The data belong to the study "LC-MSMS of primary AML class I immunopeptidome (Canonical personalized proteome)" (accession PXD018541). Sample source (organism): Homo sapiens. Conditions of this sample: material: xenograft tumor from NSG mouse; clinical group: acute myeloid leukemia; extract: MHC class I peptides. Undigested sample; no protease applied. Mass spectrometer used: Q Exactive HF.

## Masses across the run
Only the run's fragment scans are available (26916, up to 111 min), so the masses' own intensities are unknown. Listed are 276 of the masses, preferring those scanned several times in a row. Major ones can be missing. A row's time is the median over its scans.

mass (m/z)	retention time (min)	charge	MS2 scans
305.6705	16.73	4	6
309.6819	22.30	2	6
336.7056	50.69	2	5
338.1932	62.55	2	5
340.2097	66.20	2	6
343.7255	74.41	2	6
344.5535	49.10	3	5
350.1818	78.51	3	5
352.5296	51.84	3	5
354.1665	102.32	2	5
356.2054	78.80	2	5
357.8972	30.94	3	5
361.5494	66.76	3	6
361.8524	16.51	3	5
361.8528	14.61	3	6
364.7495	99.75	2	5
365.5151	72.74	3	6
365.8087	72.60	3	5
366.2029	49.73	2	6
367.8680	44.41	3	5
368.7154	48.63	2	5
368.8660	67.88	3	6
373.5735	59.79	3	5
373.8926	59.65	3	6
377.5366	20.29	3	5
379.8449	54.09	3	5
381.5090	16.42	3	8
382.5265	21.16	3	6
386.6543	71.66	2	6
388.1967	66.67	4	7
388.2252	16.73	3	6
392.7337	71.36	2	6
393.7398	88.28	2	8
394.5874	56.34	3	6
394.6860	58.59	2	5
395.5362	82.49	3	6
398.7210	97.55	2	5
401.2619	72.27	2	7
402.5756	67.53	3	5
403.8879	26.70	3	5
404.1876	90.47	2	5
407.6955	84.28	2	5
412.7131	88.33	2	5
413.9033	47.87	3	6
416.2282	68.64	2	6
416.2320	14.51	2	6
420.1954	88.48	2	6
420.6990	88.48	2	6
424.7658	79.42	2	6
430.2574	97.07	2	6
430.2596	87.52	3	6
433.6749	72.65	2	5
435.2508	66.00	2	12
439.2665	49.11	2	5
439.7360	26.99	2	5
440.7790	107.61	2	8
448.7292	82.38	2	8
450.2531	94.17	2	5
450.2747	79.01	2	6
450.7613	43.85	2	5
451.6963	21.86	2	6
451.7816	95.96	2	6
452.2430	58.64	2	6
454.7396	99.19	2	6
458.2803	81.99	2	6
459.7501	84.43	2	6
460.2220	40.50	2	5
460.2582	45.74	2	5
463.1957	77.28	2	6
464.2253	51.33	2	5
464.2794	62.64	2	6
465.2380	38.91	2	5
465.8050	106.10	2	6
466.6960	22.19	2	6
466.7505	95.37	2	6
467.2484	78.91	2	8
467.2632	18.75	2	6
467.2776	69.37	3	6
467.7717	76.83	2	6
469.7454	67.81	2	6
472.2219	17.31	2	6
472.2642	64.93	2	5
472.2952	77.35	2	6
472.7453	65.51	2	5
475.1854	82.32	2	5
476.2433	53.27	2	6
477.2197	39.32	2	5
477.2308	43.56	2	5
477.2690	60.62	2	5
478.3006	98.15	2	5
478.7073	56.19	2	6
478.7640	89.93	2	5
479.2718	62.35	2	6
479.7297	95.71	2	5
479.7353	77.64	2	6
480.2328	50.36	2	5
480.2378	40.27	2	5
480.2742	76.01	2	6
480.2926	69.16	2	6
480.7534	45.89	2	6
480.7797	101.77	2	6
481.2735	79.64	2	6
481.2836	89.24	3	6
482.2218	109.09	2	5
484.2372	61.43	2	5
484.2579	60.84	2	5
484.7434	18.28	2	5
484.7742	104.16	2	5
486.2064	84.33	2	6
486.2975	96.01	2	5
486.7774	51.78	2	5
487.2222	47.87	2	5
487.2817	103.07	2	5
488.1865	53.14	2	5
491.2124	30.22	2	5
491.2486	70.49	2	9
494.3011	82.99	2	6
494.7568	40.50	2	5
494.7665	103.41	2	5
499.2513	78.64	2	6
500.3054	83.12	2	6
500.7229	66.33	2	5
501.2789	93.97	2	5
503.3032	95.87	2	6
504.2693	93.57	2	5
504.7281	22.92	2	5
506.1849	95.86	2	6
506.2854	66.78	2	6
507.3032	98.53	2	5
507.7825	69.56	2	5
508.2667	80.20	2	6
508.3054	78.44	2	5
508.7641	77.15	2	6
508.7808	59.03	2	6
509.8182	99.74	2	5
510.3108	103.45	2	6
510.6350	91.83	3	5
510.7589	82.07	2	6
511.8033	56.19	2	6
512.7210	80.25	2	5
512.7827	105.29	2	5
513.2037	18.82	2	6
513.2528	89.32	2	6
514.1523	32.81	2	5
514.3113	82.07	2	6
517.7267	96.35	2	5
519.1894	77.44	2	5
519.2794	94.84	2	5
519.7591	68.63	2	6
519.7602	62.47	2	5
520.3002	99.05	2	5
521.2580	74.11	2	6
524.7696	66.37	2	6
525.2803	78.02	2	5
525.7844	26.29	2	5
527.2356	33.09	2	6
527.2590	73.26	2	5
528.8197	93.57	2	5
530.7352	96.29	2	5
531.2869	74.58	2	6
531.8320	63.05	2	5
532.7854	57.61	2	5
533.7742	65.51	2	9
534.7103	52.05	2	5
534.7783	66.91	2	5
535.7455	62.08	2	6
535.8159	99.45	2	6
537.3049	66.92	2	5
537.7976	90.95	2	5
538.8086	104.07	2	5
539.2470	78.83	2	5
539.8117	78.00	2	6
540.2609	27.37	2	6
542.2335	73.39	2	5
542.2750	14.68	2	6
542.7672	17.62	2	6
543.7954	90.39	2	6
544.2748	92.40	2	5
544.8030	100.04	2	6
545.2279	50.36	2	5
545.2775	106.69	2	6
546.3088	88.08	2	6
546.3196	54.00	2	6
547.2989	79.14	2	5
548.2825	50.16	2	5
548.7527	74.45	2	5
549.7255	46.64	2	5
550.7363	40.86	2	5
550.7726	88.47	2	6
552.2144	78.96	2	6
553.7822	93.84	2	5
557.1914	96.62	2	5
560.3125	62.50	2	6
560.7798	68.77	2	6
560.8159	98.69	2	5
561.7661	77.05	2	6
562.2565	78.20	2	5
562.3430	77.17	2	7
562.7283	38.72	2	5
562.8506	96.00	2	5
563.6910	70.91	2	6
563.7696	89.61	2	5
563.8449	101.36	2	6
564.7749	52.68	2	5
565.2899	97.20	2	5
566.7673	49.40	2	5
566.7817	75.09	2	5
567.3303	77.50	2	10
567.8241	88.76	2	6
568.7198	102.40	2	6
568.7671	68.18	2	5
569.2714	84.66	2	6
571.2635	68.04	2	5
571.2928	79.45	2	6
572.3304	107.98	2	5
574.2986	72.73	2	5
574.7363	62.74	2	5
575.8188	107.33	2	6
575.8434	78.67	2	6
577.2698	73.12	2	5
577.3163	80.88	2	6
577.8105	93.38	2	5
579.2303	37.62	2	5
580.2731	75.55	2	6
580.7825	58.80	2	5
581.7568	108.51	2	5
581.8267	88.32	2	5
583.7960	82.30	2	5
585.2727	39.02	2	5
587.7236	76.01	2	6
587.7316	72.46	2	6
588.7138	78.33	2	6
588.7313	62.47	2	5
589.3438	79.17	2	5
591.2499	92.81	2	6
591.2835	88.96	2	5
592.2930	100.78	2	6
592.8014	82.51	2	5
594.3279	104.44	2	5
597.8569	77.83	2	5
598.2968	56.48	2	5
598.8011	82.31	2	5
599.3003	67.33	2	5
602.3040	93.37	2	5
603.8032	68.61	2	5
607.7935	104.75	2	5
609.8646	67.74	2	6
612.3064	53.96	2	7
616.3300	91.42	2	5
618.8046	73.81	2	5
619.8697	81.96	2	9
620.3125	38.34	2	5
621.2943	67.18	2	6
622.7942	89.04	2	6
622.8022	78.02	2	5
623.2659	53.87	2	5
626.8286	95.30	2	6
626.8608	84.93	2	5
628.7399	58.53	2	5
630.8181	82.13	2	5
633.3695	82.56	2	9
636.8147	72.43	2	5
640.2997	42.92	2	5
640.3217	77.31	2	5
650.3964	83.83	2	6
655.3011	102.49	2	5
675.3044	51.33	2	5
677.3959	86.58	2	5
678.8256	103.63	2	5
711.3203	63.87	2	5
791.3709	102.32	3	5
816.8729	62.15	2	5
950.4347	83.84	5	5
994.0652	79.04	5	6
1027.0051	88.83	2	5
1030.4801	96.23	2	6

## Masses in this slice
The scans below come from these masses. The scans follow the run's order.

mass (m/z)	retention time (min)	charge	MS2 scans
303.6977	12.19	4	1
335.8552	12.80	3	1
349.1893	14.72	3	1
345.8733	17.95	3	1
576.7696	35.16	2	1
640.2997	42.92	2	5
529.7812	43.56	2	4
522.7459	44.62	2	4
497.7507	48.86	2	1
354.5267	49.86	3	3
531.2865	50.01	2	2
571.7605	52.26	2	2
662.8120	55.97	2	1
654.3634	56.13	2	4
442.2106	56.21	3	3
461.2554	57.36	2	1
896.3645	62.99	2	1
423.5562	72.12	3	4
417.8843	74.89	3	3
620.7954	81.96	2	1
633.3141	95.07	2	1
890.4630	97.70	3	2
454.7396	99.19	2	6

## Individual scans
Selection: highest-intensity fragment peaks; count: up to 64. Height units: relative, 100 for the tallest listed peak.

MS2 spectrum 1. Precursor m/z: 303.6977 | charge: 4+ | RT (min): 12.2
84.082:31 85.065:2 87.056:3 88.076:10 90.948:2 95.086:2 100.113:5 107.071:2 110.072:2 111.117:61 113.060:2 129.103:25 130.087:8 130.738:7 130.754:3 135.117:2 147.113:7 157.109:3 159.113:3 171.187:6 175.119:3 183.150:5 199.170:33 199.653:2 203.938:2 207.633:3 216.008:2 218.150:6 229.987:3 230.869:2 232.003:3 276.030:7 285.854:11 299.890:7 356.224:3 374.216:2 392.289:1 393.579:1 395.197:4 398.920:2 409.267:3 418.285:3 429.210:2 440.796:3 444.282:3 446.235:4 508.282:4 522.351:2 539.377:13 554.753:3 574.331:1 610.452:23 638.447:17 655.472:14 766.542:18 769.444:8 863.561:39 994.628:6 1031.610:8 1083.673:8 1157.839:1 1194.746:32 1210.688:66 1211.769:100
Top candidate: RRIIVKNNAK (confidence 0.99)
Fragment annotation:
| m/z | ion |
|---|---|
| 84.08 | imm K-17 |
| 87.06 | imm N |
| 129.10 | y1-18 |
| 130.09 | y1-17 |
| 147.11 | y1 |
| 157.11 | b2^2 |
| 218.15 | y2 |
| 409.27 | b3-17 |
| 429.21 | y4-17 |
| 440.80 | b7^2 |
| 446.24 | y4 |
| 522.35 | b4-17 |
| 539.38 | b4 |
| 574.33 | y5 |
| 610.45 | a5 |
| 638.45 | b5 |
| 766.54 | b6 |
| 863.56 | b7-17 |
| 994.63 | b8 |
| 1211.77 | parent |

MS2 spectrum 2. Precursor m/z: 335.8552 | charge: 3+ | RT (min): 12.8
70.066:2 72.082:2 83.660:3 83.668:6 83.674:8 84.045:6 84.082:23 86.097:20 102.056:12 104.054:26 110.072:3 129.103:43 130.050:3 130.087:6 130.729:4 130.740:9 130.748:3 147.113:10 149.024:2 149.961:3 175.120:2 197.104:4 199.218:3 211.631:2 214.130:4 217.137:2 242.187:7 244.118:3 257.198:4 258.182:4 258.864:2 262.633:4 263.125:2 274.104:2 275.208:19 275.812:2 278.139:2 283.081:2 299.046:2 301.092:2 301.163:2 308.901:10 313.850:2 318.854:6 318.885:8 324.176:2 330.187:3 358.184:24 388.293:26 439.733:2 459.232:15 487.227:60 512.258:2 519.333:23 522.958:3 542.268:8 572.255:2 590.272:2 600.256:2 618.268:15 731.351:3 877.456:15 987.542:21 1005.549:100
Top candidate: GRSGEMIKK (confidence 0.99)
Fragment annotation:
| m/z | ion |
|---|---|
| 84.05 | imm E-18 |
| 84.08 | imm K-17 |
| 86.10 | imm L/I |
| 102.06 | imm E |
| 104.05 | imm M |
| 129.10 | y1-18 |
| 130.09 | y1-17 |
| 147.11 | y1 |
| 197.10 | b2-17 |
| 214.13 | b2 |
| 242.19 | int(IK) |
| 244.12 | b5^2 |
| 257.20 | y2-18 |
| 258.18 | y2-17 |
| 274.10 | int(SGE) |
| 275.21 | y2 |
| 301.16 | b3 |
| 330.19 | a4 |
| 358.18 | b4 |
| 388.29 | y3 |
| 459.23 | a5 |
| 487.23 | b5 |
| 519.33 | y4 |
| 590.27 | a6 |
| 600.26 | b6-18 |
| 618.27 | b6 |
| 731.35 | b7 |
| 1005.55 | parent |

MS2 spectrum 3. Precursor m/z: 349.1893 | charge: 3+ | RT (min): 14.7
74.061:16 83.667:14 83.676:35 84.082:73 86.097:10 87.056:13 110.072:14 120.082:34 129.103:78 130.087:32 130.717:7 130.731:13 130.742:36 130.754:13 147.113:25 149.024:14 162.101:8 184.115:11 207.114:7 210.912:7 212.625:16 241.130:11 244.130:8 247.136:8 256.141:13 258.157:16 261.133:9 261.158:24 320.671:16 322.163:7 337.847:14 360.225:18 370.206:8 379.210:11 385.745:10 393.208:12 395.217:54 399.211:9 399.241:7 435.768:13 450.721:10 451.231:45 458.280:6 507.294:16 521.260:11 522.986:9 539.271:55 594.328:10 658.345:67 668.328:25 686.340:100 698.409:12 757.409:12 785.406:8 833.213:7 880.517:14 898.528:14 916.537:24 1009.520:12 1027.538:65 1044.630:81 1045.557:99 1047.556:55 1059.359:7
Top candidate: TRHGSFVNK (confidence 0.99)
Fragment annotation:
| m/z | ion |
|---|---|
| 74.06 | y1^2 |
| 84.08 | imm K-17 |
| 87.06 | imm N |
| 110.07 | imm H |
| 120.08 | imm F |
| 129.10 | y1-18 |
| 130.09 | y1-17 |
| 147.11 | y1 |
| 241.13 | b2-17 |
| 244.13 | y2-17 |
| 258.16 | b2 |
| 261.13 | b5-18^2 |
| 261.16 | y2 |
| 360.23 | y3 |
| 393.21 | b7^2 |
| 395.22 | b3 |
| 507.29 | y4 |
| 521.26 | b5-18 |
| 539.27 | b5 |
| 594.33 | y5 |
| 658.35 | a6 |
| 668.33 | b6-18 |
| 686.34 | b6 |
| 757.41 | a7 |
| 785.41 | b7 |
| 1045.56 | parent |

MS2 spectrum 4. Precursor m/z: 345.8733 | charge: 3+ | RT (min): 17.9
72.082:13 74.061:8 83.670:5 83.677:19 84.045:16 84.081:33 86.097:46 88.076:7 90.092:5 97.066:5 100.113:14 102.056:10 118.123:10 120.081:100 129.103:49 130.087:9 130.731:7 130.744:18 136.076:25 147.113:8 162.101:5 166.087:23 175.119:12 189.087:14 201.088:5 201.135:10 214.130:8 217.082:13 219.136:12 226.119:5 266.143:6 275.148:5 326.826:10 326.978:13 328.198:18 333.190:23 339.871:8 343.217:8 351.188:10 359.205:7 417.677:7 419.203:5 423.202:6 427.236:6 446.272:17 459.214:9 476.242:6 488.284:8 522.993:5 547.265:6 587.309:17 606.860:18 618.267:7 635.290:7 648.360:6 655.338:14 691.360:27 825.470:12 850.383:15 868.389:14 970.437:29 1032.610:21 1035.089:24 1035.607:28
Top candidate: GRHPTVLQK (confidence 0.90)
Fragment annotation:
| m/z | ion |
|---|---|
| 72.08 | imm V |
| 74.06 | y1^2 |
| 84.05 | imm Q-17 |
| 84.08 | imm K-17 |
| 86.10 | imm L/I |
| 129.10 | y1-18 |
| 130.09 | y1-17 |
| 147.11 | y1 |
| 214.13 | b2 |
| 266.14 | b5-18^2 |
| 275.15 | b5^2 |
| 339.87 | parent-18^3 |
| 343.22 | y6^2 |
| 351.19 | b3 |
| 648.36 | b6 |
| 1035.61 | parent |

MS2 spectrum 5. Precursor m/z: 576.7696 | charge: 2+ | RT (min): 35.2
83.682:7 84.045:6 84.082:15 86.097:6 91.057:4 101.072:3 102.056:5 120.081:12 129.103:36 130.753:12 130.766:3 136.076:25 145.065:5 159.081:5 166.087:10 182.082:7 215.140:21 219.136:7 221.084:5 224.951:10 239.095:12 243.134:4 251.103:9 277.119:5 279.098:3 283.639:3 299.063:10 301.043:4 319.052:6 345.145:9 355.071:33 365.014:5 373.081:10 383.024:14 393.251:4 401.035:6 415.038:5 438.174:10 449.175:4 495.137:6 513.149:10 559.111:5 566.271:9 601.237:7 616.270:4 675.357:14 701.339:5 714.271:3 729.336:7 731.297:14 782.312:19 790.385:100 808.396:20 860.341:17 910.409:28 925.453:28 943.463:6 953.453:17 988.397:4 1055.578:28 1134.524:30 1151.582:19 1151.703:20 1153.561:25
Top candidate: EIKGGAHDYY (confidence 0.90)
Fragment annotation:
| m/z | ion |
|---|---|
| 84.05 | imm E-18 |
| 84.08 | imm K-17 |
| 86.10 | imm L/I |
| 102.06 | a1 |
| 136.08 | imm Y |
| 182.08 | y1 |
| 215.14 | a2 |
| 243.13 | b2 |
| 345.15 | y2 |
| 675.36 | b7-18 |
| 782.31 | y7 |
| 790.39 | b8-18 |
| 808.40 | b8 |
| 910.41 | y8 |
| 953.45 | b9-18 |

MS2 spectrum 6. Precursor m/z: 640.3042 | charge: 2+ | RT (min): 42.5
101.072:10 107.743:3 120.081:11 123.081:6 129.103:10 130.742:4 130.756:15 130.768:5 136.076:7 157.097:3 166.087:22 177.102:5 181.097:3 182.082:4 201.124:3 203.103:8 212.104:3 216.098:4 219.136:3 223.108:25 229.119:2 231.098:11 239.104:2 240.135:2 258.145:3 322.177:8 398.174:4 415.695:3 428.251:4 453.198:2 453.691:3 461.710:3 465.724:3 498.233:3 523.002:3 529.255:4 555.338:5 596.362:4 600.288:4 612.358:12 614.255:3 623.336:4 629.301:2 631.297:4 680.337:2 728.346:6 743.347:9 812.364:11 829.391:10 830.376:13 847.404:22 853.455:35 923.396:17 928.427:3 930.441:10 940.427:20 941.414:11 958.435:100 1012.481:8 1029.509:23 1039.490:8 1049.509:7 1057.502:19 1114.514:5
Top candidate: TEQRNNSQVGF (confidence 0.99)
Fragment annotation:
| m/z | ion |
|---|---|
| 101.07 | imm Q |
| 120.08 | imm F |
| 129.10 | int(VG-28) |
| 157.10 | int(VG) |
| 166.09 | y1 |
| 203.10 | a2 |
| 216.10 | int(SQ) |
| 223.11 | y2 |
| 231.10 | b2 |
| 322.18 | y3 |
| 415.70 | b7^2 |
| 498.23 | b4-17 |
| 529.26 | b9^2 |
| 629.30 | b5 |
| 631.30 | parent-18^2 |
| 743.35 | b6 |
| 812.36 | b7-18 |
| 830.38 | b7 |
| 930.44 | a8 |
| 940.43 | b8-18 |
| 941.41 | b8-17 |
| 958.44 | b8 |
| 1029.51 | a9 |
| 1039.49 | b9-18 |
| 1049.51 | y9 |
| 1057.50 | b9 |

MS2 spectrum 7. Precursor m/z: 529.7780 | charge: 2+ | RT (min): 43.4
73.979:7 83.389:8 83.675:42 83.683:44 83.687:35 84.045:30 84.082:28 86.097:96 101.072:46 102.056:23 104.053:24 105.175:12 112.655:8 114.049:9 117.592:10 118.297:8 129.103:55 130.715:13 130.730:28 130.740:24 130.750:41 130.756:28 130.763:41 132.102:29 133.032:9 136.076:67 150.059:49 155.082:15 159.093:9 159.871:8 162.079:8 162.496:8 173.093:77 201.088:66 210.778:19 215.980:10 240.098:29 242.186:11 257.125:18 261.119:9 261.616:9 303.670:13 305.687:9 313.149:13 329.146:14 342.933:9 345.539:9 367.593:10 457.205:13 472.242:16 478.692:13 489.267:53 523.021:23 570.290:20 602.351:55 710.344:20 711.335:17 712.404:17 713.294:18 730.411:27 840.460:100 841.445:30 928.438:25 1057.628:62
Top candidate: AEQQIKDNL (confidence 0.99)
Fragment annotation:
| m/z | ion |
|---|---|
| 84.05 | imm E-18 |
| 84.08 | imm K-17 |
| 86.10 | imm L/I |
| 101.07 | imm Q |
| 102.06 | imm E |
| 132.10 | y1 |
| 173.09 | a2 |
| 201.09 | b2 |
| 329.15 | b3 |
| 457.21 | b4 |
| 472.24 | y4-17 |
| 489.27 | y4 |
| 570.29 | b5 |
| 602.35 | y5 |
| 712.40 | y6-18 |
| 730.41 | y6 |
| 840.46 | y7-18 |
| 841.45 | y7-17 |

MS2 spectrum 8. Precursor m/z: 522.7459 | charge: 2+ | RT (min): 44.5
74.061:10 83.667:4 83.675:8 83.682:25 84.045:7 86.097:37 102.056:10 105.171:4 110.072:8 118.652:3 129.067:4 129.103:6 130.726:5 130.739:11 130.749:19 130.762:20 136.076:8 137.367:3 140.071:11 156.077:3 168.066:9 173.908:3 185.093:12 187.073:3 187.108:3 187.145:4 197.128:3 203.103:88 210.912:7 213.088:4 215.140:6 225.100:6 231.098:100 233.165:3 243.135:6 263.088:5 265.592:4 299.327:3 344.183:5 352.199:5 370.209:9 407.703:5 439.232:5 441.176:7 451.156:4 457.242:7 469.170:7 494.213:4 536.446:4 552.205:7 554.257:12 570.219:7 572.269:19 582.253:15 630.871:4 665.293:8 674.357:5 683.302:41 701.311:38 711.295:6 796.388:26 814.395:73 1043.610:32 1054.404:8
Top candidate: TEIEDSHTL (confidence 0.99)
Fragment annotation:
| m/z | ion |
|---|---|
| 74.06 | a1 |
| 84.05 | imm E-18 |
| 86.10 | imm L/I |
| 102.06 | imm E |
| 110.07 | imm H |
| 203.10 | a2 |
| 213.09 | b2-18 |
| 215.14 | y2-18 |
| 225.10 | int(SH) |
| 231.10 | b2 |
| 243.14 | int(EI) |
| 344.18 | b3 |
| 352.20 | y3-18 |
| 370.21 | y3 |
| 407.70 | y7^2 |
| 439.23 | y4-18 |
| 441.18 | int(DSHT) |
| 457.24 | y4 |
| 469.17 | int(EDSH) |
| 554.26 | y5-18 |
| 572.27 | y5 |
| 683.30 | y6-18 |
| 701.31 | y6 |
| 796.39 | y7-18 |
| 814.40 | y7 |

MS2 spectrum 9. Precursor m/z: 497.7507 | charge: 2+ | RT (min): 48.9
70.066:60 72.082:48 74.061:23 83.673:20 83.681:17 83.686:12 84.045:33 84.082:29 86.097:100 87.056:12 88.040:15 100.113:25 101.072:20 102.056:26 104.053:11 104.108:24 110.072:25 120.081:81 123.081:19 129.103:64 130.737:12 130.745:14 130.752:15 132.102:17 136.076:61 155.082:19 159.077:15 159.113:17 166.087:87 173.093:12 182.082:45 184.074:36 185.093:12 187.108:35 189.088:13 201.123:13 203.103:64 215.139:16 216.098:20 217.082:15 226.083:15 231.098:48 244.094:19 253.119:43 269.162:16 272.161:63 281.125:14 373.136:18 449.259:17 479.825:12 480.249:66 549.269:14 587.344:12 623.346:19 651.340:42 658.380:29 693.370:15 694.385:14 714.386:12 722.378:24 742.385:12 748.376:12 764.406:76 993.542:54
Top candidate: TEAQRGVSF (confidence 0.98)
Fragment annotation:
| m/z | ion |
|---|---|
| 72.08 | imm V |
| 74.06 | a1 |
| 84.05 | imm E-18 |
| 101.07 | imm Q |
| 102.06 | imm E |
| 120.08 | imm F |
| 166.09 | y1 |
| 203.10 | a2 |
| 231.10 | b2 |
| 253.12 | y2 |
| 693.37 | y6 |
| 714.39 | a7 |
| 742.39 | b7 |
| 764.41 | y7 |

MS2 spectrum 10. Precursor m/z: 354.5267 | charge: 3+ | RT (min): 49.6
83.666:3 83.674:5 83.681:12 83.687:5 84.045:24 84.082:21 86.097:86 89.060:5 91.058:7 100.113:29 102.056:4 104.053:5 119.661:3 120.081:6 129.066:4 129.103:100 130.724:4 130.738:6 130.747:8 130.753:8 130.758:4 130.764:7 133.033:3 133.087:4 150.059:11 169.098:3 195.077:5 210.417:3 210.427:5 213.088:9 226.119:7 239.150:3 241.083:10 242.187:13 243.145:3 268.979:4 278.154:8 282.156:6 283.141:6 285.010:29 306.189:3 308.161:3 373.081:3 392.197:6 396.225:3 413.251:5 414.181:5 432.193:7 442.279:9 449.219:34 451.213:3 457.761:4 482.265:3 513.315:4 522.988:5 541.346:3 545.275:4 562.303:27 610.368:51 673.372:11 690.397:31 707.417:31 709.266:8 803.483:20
Top candidate: EELKIGNKM (confidence 0.99)
Fragment annotation:
| m/z | ion |
|---|---|
| 84.05 | imm E-18 |
| 84.08 | imm K-17 |
| 86.10 | imm L/I |
| 102.06 | a1 |
| 104.05 | imm M |
| 150.06 | y1 |
| 241.08 | b2-18 |
| 278.15 | y2 |
| 392.20 | y3 |
| 413.25 | int(KIGN) |
| 432.19 | y4-17 |
| 449.22 | y4 |
| 457.76 | y8-18^2 |
| 482.27 | b4-18 |
| 545.28 | y5-17 |
| 562.30 | y5 |
| 673.37 | y6-17 |
| 690.40 | y6 |
| 803.48 | y7 |

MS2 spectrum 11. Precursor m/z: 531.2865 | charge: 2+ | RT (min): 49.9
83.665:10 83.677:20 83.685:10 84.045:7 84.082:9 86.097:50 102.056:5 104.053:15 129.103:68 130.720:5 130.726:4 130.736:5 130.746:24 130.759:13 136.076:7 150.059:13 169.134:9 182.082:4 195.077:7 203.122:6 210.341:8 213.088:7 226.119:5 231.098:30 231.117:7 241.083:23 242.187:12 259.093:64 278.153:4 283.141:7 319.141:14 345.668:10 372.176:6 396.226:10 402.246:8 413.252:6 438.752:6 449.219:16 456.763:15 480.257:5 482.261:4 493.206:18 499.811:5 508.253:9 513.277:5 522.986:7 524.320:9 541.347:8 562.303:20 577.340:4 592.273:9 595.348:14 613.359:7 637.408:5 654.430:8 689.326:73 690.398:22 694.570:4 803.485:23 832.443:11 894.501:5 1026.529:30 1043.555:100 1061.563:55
Same neutral mass as scan 10, at another charge and at about the same time. Shared peaks include that scan's y1, y2, y4, y5, y6 and y7.
Top candidate: EELKIGNKM (confidence 0.99)
Fragment annotation:
| m/z | ion |
|---|---|
| 84.05 | imm E-18 |
| 84.08 | imm K-17 |
| 86.10 | imm L/I |
| 102.06 | a1 |
| 104.05 | imm M |
| 150.06 | y1 |
| 231.10 | a2 |
| 241.08 | b2-18 |
| 259.09 | b2 |
| 278.15 | y2 |
| 372.18 | b3 |
| 402.25 | y7^2 |
| 413.25 | int(KIGN) |
| 449.22 | y4 |
| 456.76 | b8^2 |
| 482.26 | b4-18 |
| 562.30 | y5 |
| 595.35 | b5-18 |
| 613.36 | b5 |
| 690.40 | y6 |
| 803.49 | y7 |
| 894.50 | b8-18 |
| 1061.56 | parent |

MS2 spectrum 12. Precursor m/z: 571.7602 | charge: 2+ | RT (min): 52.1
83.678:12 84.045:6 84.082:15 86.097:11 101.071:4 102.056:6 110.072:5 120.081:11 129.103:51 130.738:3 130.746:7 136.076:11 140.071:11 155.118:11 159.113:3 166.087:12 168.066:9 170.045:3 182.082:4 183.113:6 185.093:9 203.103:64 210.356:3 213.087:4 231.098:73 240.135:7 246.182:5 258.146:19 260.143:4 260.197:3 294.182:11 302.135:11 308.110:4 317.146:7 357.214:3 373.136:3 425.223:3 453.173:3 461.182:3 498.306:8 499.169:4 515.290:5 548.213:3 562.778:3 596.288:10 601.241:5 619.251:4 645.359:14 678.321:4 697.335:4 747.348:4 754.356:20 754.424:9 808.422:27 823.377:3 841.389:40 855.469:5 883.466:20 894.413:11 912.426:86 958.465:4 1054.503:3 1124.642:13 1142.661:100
Top candidate: TEASGTGNMKF (confidence 0.99)
Fragment annotation:
| m/z | ion |
|---|---|
| 84.05 | imm E-18 |
| 84.08 | imm K-17 |
| 102.06 | imm E |
| 120.08 | imm F |
| 166.09 | y1 |
| 203.10 | a2 |
| 213.09 | b2-18 |
| 231.10 | b2 |
| 260.14 | int(MK) |
| 294.18 | y2 |
| 302.14 | b3 |
| 317.15 | int(ASGT) |
| 425.22 | y3 |
| 596.29 | y5 |
| 697.34 | y6 |
| 754.36 | y7 |
| 823.38 | y8-18 |
| 841.39 | y8 |
| 894.41 | y9-18 |
| 912.43 | y9 |

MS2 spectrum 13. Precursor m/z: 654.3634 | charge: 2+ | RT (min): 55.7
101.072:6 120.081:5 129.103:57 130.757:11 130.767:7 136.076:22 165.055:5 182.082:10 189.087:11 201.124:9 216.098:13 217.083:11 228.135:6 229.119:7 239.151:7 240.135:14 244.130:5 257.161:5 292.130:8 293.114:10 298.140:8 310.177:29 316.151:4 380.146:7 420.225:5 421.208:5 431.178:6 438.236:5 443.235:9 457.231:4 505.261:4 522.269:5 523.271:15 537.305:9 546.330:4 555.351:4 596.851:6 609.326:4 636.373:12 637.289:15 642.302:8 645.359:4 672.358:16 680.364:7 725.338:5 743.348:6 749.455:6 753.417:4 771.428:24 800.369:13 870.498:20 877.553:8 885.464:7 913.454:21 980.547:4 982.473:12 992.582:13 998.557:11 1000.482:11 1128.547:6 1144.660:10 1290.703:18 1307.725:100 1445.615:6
Top candidate: DTVDKIVVQKY (confidence 0.99)
Fragment annotation:
| m/z | ion |
|---|---|
| 101.07 | imm Q |
| 136.08 | imm Y |
| 182.08 | y1 |
| 189.09 | a2 |
| 217.08 | b2 |
| 298.14 | b3-18 |
| 310.18 | y2 |
| 316.15 | b3 |
| 420.23 | y3-18 |
| 421.21 | y3-17 |
| 431.18 | b4 |
| 438.24 | y3 |
| 537.31 | y4 |
| 546.33 | y9^2 |
| 596.85 | y10^2 |
| 636.37 | y5 |
| 645.36 | parent-18^2 |
| 672.36 | b6 |
| 749.46 | y6 |
| 753.42 | b7-18 |
| 771.43 | b7 |
| 870.50 | b8 |
| 877.55 | y7 |
| 980.55 | b9-18 |
| 992.58 | y8 |
| 998.56 | b9 |
| 1307.73 | parent |

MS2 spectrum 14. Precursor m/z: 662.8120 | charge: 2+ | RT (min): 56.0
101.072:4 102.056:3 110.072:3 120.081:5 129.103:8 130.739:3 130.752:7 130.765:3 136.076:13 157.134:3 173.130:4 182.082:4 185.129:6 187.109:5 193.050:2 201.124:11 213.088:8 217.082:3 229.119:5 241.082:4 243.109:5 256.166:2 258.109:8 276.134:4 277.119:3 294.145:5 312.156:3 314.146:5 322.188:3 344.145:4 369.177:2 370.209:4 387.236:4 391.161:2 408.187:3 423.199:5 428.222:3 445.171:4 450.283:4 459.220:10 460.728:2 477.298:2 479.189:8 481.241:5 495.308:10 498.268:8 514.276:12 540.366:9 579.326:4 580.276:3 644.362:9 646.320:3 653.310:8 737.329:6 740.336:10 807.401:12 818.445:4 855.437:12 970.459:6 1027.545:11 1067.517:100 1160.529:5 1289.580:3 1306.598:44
Top candidate: QEPDFEEKRF (confidence 0.99)
Fragment annotation:
| m/z | ion |
|---|---|
| 101.07 | a1 |
| 102.06 | imm E |
| 120.08 | imm F |
| 241.08 | b2-17 |
| 258.11 | b2 |
| 322.19 | y2 |
| 428.22 | y6^2 |
| 450.28 | y3 |
| 579.33 | y4 |
| 580.28 | b9^2 |
| 855.44 | y6 |
| 970.46 | y7 |
| 1067.52 | y8 |

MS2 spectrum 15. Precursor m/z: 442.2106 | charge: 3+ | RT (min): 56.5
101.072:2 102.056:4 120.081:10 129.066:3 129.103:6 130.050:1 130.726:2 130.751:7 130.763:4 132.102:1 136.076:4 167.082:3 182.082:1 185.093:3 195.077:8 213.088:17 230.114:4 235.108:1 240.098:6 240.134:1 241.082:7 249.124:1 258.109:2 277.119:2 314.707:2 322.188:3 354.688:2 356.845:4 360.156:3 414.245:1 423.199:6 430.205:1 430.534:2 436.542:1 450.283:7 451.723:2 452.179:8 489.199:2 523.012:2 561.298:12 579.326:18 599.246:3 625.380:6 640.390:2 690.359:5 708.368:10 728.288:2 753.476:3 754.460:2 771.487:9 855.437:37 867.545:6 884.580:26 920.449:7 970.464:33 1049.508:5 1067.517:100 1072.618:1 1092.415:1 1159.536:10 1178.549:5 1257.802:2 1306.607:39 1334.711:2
The same neutral mass as scan 14, in a different charge state. The peaks in common include that scan's b2, y2, y3, y4, y6, y7 and y8.
Top candidate: QEPDFEEKRF (confidence 0.99)
Fragment annotation:
| m/z | ion |
|---|---|
| 101.07 | a1 |
| 102.06 | imm E |
| 120.08 | imm F |
| 185.09 | int(PD-28) |
| 213.09 | int(PD) |
| 230.11 | a2 |
| 240.10 | b2-18 |
| 241.08 | b2-17 |
| 249.12 | int(FE-28) |
| 258.11 | b2 |
| 277.12 | int(FE) |
| 322.19 | y2 |
| 354.69 | y5^2 |
| 360.16 | int(PDF) |
| 414.25 | int(EKR) |
| 450.28 | y3 |
| 452.18 | b4-18 |
| 489.20 | int(EPDF) |
| 579.33 | y4 |
| 599.25 | b5-18 |
| 690.36 | y5-18 |
| 708.37 | y5 |
| 728.29 | b6-18 |
| 855.44 | y6 |
| 970.46 | y7 |
| 1049.51 | y8-18 |
| 1067.52 | y8 |
| 1159.54 | b9 |
| 1178.55 | y9-18 |

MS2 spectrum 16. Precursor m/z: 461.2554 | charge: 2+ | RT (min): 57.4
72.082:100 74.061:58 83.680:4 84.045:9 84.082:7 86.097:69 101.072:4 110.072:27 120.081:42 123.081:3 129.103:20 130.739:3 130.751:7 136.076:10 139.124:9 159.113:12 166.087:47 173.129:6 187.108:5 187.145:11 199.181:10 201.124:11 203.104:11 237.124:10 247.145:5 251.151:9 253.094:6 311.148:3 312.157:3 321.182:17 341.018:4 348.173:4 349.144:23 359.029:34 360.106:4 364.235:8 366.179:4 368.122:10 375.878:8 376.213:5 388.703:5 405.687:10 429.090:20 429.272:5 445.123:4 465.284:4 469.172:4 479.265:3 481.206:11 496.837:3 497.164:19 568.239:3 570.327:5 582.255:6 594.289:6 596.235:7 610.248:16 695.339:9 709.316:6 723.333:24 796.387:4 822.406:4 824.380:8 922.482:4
Top candidate: SVKPSVSAF (confidence 0.40)
Fragment annotation:
| m/z | ion |
|---|---|
| 72.08 | imm V |
| 84.08 | imm K-17 |
| 120.08 | imm F |
| 159.11 | a2 |
| 166.09 | y1 |
| 187.11 | b2 |
| 237.12 | y2 |

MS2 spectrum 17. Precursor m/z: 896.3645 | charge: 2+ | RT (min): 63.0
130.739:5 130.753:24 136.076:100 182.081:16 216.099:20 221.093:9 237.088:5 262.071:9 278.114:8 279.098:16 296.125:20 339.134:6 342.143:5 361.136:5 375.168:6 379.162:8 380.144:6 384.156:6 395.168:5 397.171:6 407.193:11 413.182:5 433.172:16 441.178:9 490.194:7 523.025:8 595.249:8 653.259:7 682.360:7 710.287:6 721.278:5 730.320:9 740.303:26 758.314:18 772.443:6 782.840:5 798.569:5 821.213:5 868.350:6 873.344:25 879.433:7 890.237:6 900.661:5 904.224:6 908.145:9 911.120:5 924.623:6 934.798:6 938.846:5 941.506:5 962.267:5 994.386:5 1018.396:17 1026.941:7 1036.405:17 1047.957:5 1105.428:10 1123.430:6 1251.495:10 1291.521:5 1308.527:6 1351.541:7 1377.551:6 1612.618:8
Top candidate: none found

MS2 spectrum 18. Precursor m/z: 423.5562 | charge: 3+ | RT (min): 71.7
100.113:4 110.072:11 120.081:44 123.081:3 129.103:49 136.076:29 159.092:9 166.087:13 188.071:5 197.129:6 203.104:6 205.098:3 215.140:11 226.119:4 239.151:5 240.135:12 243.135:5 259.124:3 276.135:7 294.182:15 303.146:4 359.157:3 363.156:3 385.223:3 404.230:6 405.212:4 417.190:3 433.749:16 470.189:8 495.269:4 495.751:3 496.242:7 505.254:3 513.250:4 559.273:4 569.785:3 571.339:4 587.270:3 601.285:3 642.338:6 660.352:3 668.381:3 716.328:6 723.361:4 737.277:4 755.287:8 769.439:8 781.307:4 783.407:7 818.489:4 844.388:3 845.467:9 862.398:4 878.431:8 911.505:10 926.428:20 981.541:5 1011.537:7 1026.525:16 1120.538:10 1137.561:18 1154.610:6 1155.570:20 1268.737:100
Top candidate: IEDKDVFQKF (confidence 0.99)
Fragment annotation:
| m/z | ion |
|---|---|
| 120.08 | imm F |
| 166.09 | y1 |
| 215.14 | a2 |
| 243.14 | b2 |
| 294.18 | y2 |
| 359.16 | int(DKD) |
| 404.23 | y3-18 |
| 405.21 | y3-17 |
| 505.25 | y8-17^2 |
| 601.29 | b5 |
| 668.38 | y5 |
| 783.41 | y6 |
| 911.51 | y7 |
| 1026.53 | y8 |
| 1137.56 | y9-18 |
| 1155.57 | y9 |

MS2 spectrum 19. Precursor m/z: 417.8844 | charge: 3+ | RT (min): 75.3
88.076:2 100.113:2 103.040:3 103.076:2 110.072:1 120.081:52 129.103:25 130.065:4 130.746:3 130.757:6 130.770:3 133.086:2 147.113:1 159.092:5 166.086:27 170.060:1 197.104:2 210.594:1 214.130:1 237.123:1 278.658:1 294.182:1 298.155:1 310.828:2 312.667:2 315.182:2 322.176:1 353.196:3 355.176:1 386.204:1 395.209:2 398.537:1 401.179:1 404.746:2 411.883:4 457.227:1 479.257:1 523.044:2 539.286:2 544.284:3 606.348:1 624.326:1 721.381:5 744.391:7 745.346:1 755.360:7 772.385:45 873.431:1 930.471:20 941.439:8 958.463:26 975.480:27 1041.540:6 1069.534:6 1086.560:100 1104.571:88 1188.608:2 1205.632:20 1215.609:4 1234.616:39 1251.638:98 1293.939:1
Top candidate: GRWRSEWKF (confidence 0.99)
Fragment annotation:
| m/z | ion |
|---|---|
| 120.08 | imm F |
| 159.09 | imm W |
| 166.09 | y1 |
| 197.10 | b2-17 |
| 214.13 | b2 |
| 278.66 | b4^2 |
| 294.18 | y2 |
| 315.18 | int(WK) |
| 322.18 | b5^2 |
| 411.88 | parent-18^3 |
| 539.29 | b4-17 |
| 744.39 | a6 |
| 755.36 | b6-17 |
| 772.39 | b6 |
| 930.47 | a7 |
| 941.44 | b7-17 |
| 958.46 | b7 |
| 1069.53 | b8-17 |
| 1086.56 | b8 |
| 1251.64 | parent |

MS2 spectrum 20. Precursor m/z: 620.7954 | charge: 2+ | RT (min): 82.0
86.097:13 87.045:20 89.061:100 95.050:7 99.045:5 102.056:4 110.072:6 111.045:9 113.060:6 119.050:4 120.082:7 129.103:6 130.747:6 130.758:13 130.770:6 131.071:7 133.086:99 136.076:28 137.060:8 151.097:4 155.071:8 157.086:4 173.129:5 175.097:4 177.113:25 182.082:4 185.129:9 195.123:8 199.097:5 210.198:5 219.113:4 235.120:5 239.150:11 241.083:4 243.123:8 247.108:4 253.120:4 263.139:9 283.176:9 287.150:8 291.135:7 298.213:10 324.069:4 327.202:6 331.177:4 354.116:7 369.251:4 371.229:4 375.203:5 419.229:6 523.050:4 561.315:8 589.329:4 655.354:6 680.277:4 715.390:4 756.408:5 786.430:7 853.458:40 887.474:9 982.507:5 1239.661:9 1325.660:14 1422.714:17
Top candidate: EEEPTGYIRF (confidence 0.90)
Fragment annotation:
| m/z | ion |
|---|---|
| 86.10 | imm L/I |
| 102.06 | a1 |
| 120.08 | imm F |
| 136.08 | imm Y |
| 241.08 | b2-18 |
| 655.35 | y5 |
| 756.41 | y6 |
| 853.46 | y7 |
| 982.51 | y8 |

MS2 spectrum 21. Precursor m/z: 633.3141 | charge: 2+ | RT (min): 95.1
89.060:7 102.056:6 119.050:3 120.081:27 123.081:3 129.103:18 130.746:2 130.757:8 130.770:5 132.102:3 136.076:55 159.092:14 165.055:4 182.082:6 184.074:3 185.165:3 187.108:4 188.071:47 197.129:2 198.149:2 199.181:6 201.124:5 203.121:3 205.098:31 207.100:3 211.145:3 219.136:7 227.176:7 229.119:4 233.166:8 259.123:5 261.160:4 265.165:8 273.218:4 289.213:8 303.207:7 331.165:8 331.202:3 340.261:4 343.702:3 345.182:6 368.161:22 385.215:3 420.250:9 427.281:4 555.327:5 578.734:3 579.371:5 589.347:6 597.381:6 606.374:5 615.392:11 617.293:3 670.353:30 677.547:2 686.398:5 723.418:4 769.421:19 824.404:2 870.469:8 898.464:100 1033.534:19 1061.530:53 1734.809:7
Top candidate: REVGLDVEYW (confidence 0.99)
Fragment annotation:
| m/z | ion |
|---|---|
| 102.06 | imm E |
| 136.08 | imm Y |
| 159.09 | imm W |
| 201.12 | int(EV-28) |
| 205.10 | y1 |
| 229.12 | int(EV) |
| 368.16 | y2 |
| 555.33 | b5 |
| 670.35 | b6 |
| 769.42 | b7 |
| 870.47 | a8 |
| 898.46 | b8 |
| 1033.53 | a9 |
| 1061.53 | b9 |

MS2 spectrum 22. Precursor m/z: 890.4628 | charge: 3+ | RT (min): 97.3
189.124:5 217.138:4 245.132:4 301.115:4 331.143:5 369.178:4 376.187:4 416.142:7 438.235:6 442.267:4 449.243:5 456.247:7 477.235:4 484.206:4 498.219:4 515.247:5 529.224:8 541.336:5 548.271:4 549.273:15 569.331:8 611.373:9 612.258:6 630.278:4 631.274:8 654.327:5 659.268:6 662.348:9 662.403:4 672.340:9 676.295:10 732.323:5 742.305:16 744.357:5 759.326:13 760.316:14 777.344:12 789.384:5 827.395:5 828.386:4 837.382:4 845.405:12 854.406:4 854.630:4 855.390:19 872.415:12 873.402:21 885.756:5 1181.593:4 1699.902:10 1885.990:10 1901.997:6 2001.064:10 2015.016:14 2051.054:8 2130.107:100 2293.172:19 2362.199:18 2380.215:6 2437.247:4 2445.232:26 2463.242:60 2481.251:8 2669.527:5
Top candidate: LMWPLQEKPAPPREVEVEYSTVA (confidence 0.25)
Fragment annotation:
| m/z | ion |
|---|---|
| 189.12 | y2 |
| 217.14 | a2 |
| 245.13 | b2 |
| 1181.59 | b20-18^2 |
| 1902.00 | b16 |
| 2001.06 | b17 |
| 2130.11 | b18 |
| 2293.17 | b19 |
| 2362.20 | b20-18 |
| 2380.22 | b20 |
| 2463.24 | b21-18 |
| 2481.25 | b21 |

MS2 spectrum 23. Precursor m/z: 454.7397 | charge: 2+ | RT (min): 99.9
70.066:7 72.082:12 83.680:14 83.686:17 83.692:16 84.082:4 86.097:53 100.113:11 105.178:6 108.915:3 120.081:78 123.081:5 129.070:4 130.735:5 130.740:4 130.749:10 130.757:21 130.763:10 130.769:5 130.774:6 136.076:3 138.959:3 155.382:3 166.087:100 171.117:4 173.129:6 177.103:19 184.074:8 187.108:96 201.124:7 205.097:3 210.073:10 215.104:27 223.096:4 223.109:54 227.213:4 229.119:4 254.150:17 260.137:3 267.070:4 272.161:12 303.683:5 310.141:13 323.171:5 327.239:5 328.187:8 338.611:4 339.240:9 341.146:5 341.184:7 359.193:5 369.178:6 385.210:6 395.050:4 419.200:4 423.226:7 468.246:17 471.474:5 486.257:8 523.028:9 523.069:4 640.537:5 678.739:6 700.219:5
Top candidate: DVIGTLSGF (confidence 0.99)
Fragment annotation:
| m/z | ion |
|---|---|
| 72.08 | imm V |
| 86.10 | imm L/I |
| 120.08 | imm F |
| 166.09 | y1 |
| 173.13 | int(LS-28) |
| 187.11 | a2 |
| 201.12 | int(LS) |
| 205.10 | y2-18 |
| 215.10 | b2 |
| 223.11 | y2 |
| 254.15 | int(IGT-18) |
| 272.16 | int(IGT) |
| 310.14 | y3 |
| 328.19 | b3 |
| 359.19 | int(GTLS) |
| 385.21 | b4 |
| 423.23 | y4 |
| 468.25 | b5-18 |
| 486.26 | b5 |

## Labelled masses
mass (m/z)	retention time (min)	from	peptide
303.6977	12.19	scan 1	RRIIVKNNAK
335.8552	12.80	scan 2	GRSGEMIKK
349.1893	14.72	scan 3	TRHGSFVNK
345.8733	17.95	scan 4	GRHPTVLQK
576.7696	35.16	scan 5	EIKGGAHDYY
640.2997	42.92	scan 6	TEQRNNSQVGF
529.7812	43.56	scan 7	AEQQIKDNL
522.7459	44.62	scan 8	TEIEDSHTL
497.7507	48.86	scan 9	TEAQRGVSF
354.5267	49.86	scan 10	EELKIGNKM
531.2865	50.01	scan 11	EELKIGNKM
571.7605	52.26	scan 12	TEASGTGNMKF
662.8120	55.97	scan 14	QEPDFEEKRF
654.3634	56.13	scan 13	DTVDKIVVQKY
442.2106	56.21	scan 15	QEPDFEEKRF
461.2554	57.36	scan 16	SVKPSVSAF (only a guess)
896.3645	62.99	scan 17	unknown
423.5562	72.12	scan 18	IEDKDVFQKF
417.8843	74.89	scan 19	GRWRSEWKF
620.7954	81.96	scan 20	EEEPTGYIRF
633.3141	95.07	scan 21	REVGLDVEYW
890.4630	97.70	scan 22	LMWPLQEKPAPPREVEVEYSTVA (only a guess)
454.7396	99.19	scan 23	DVIGTLSGF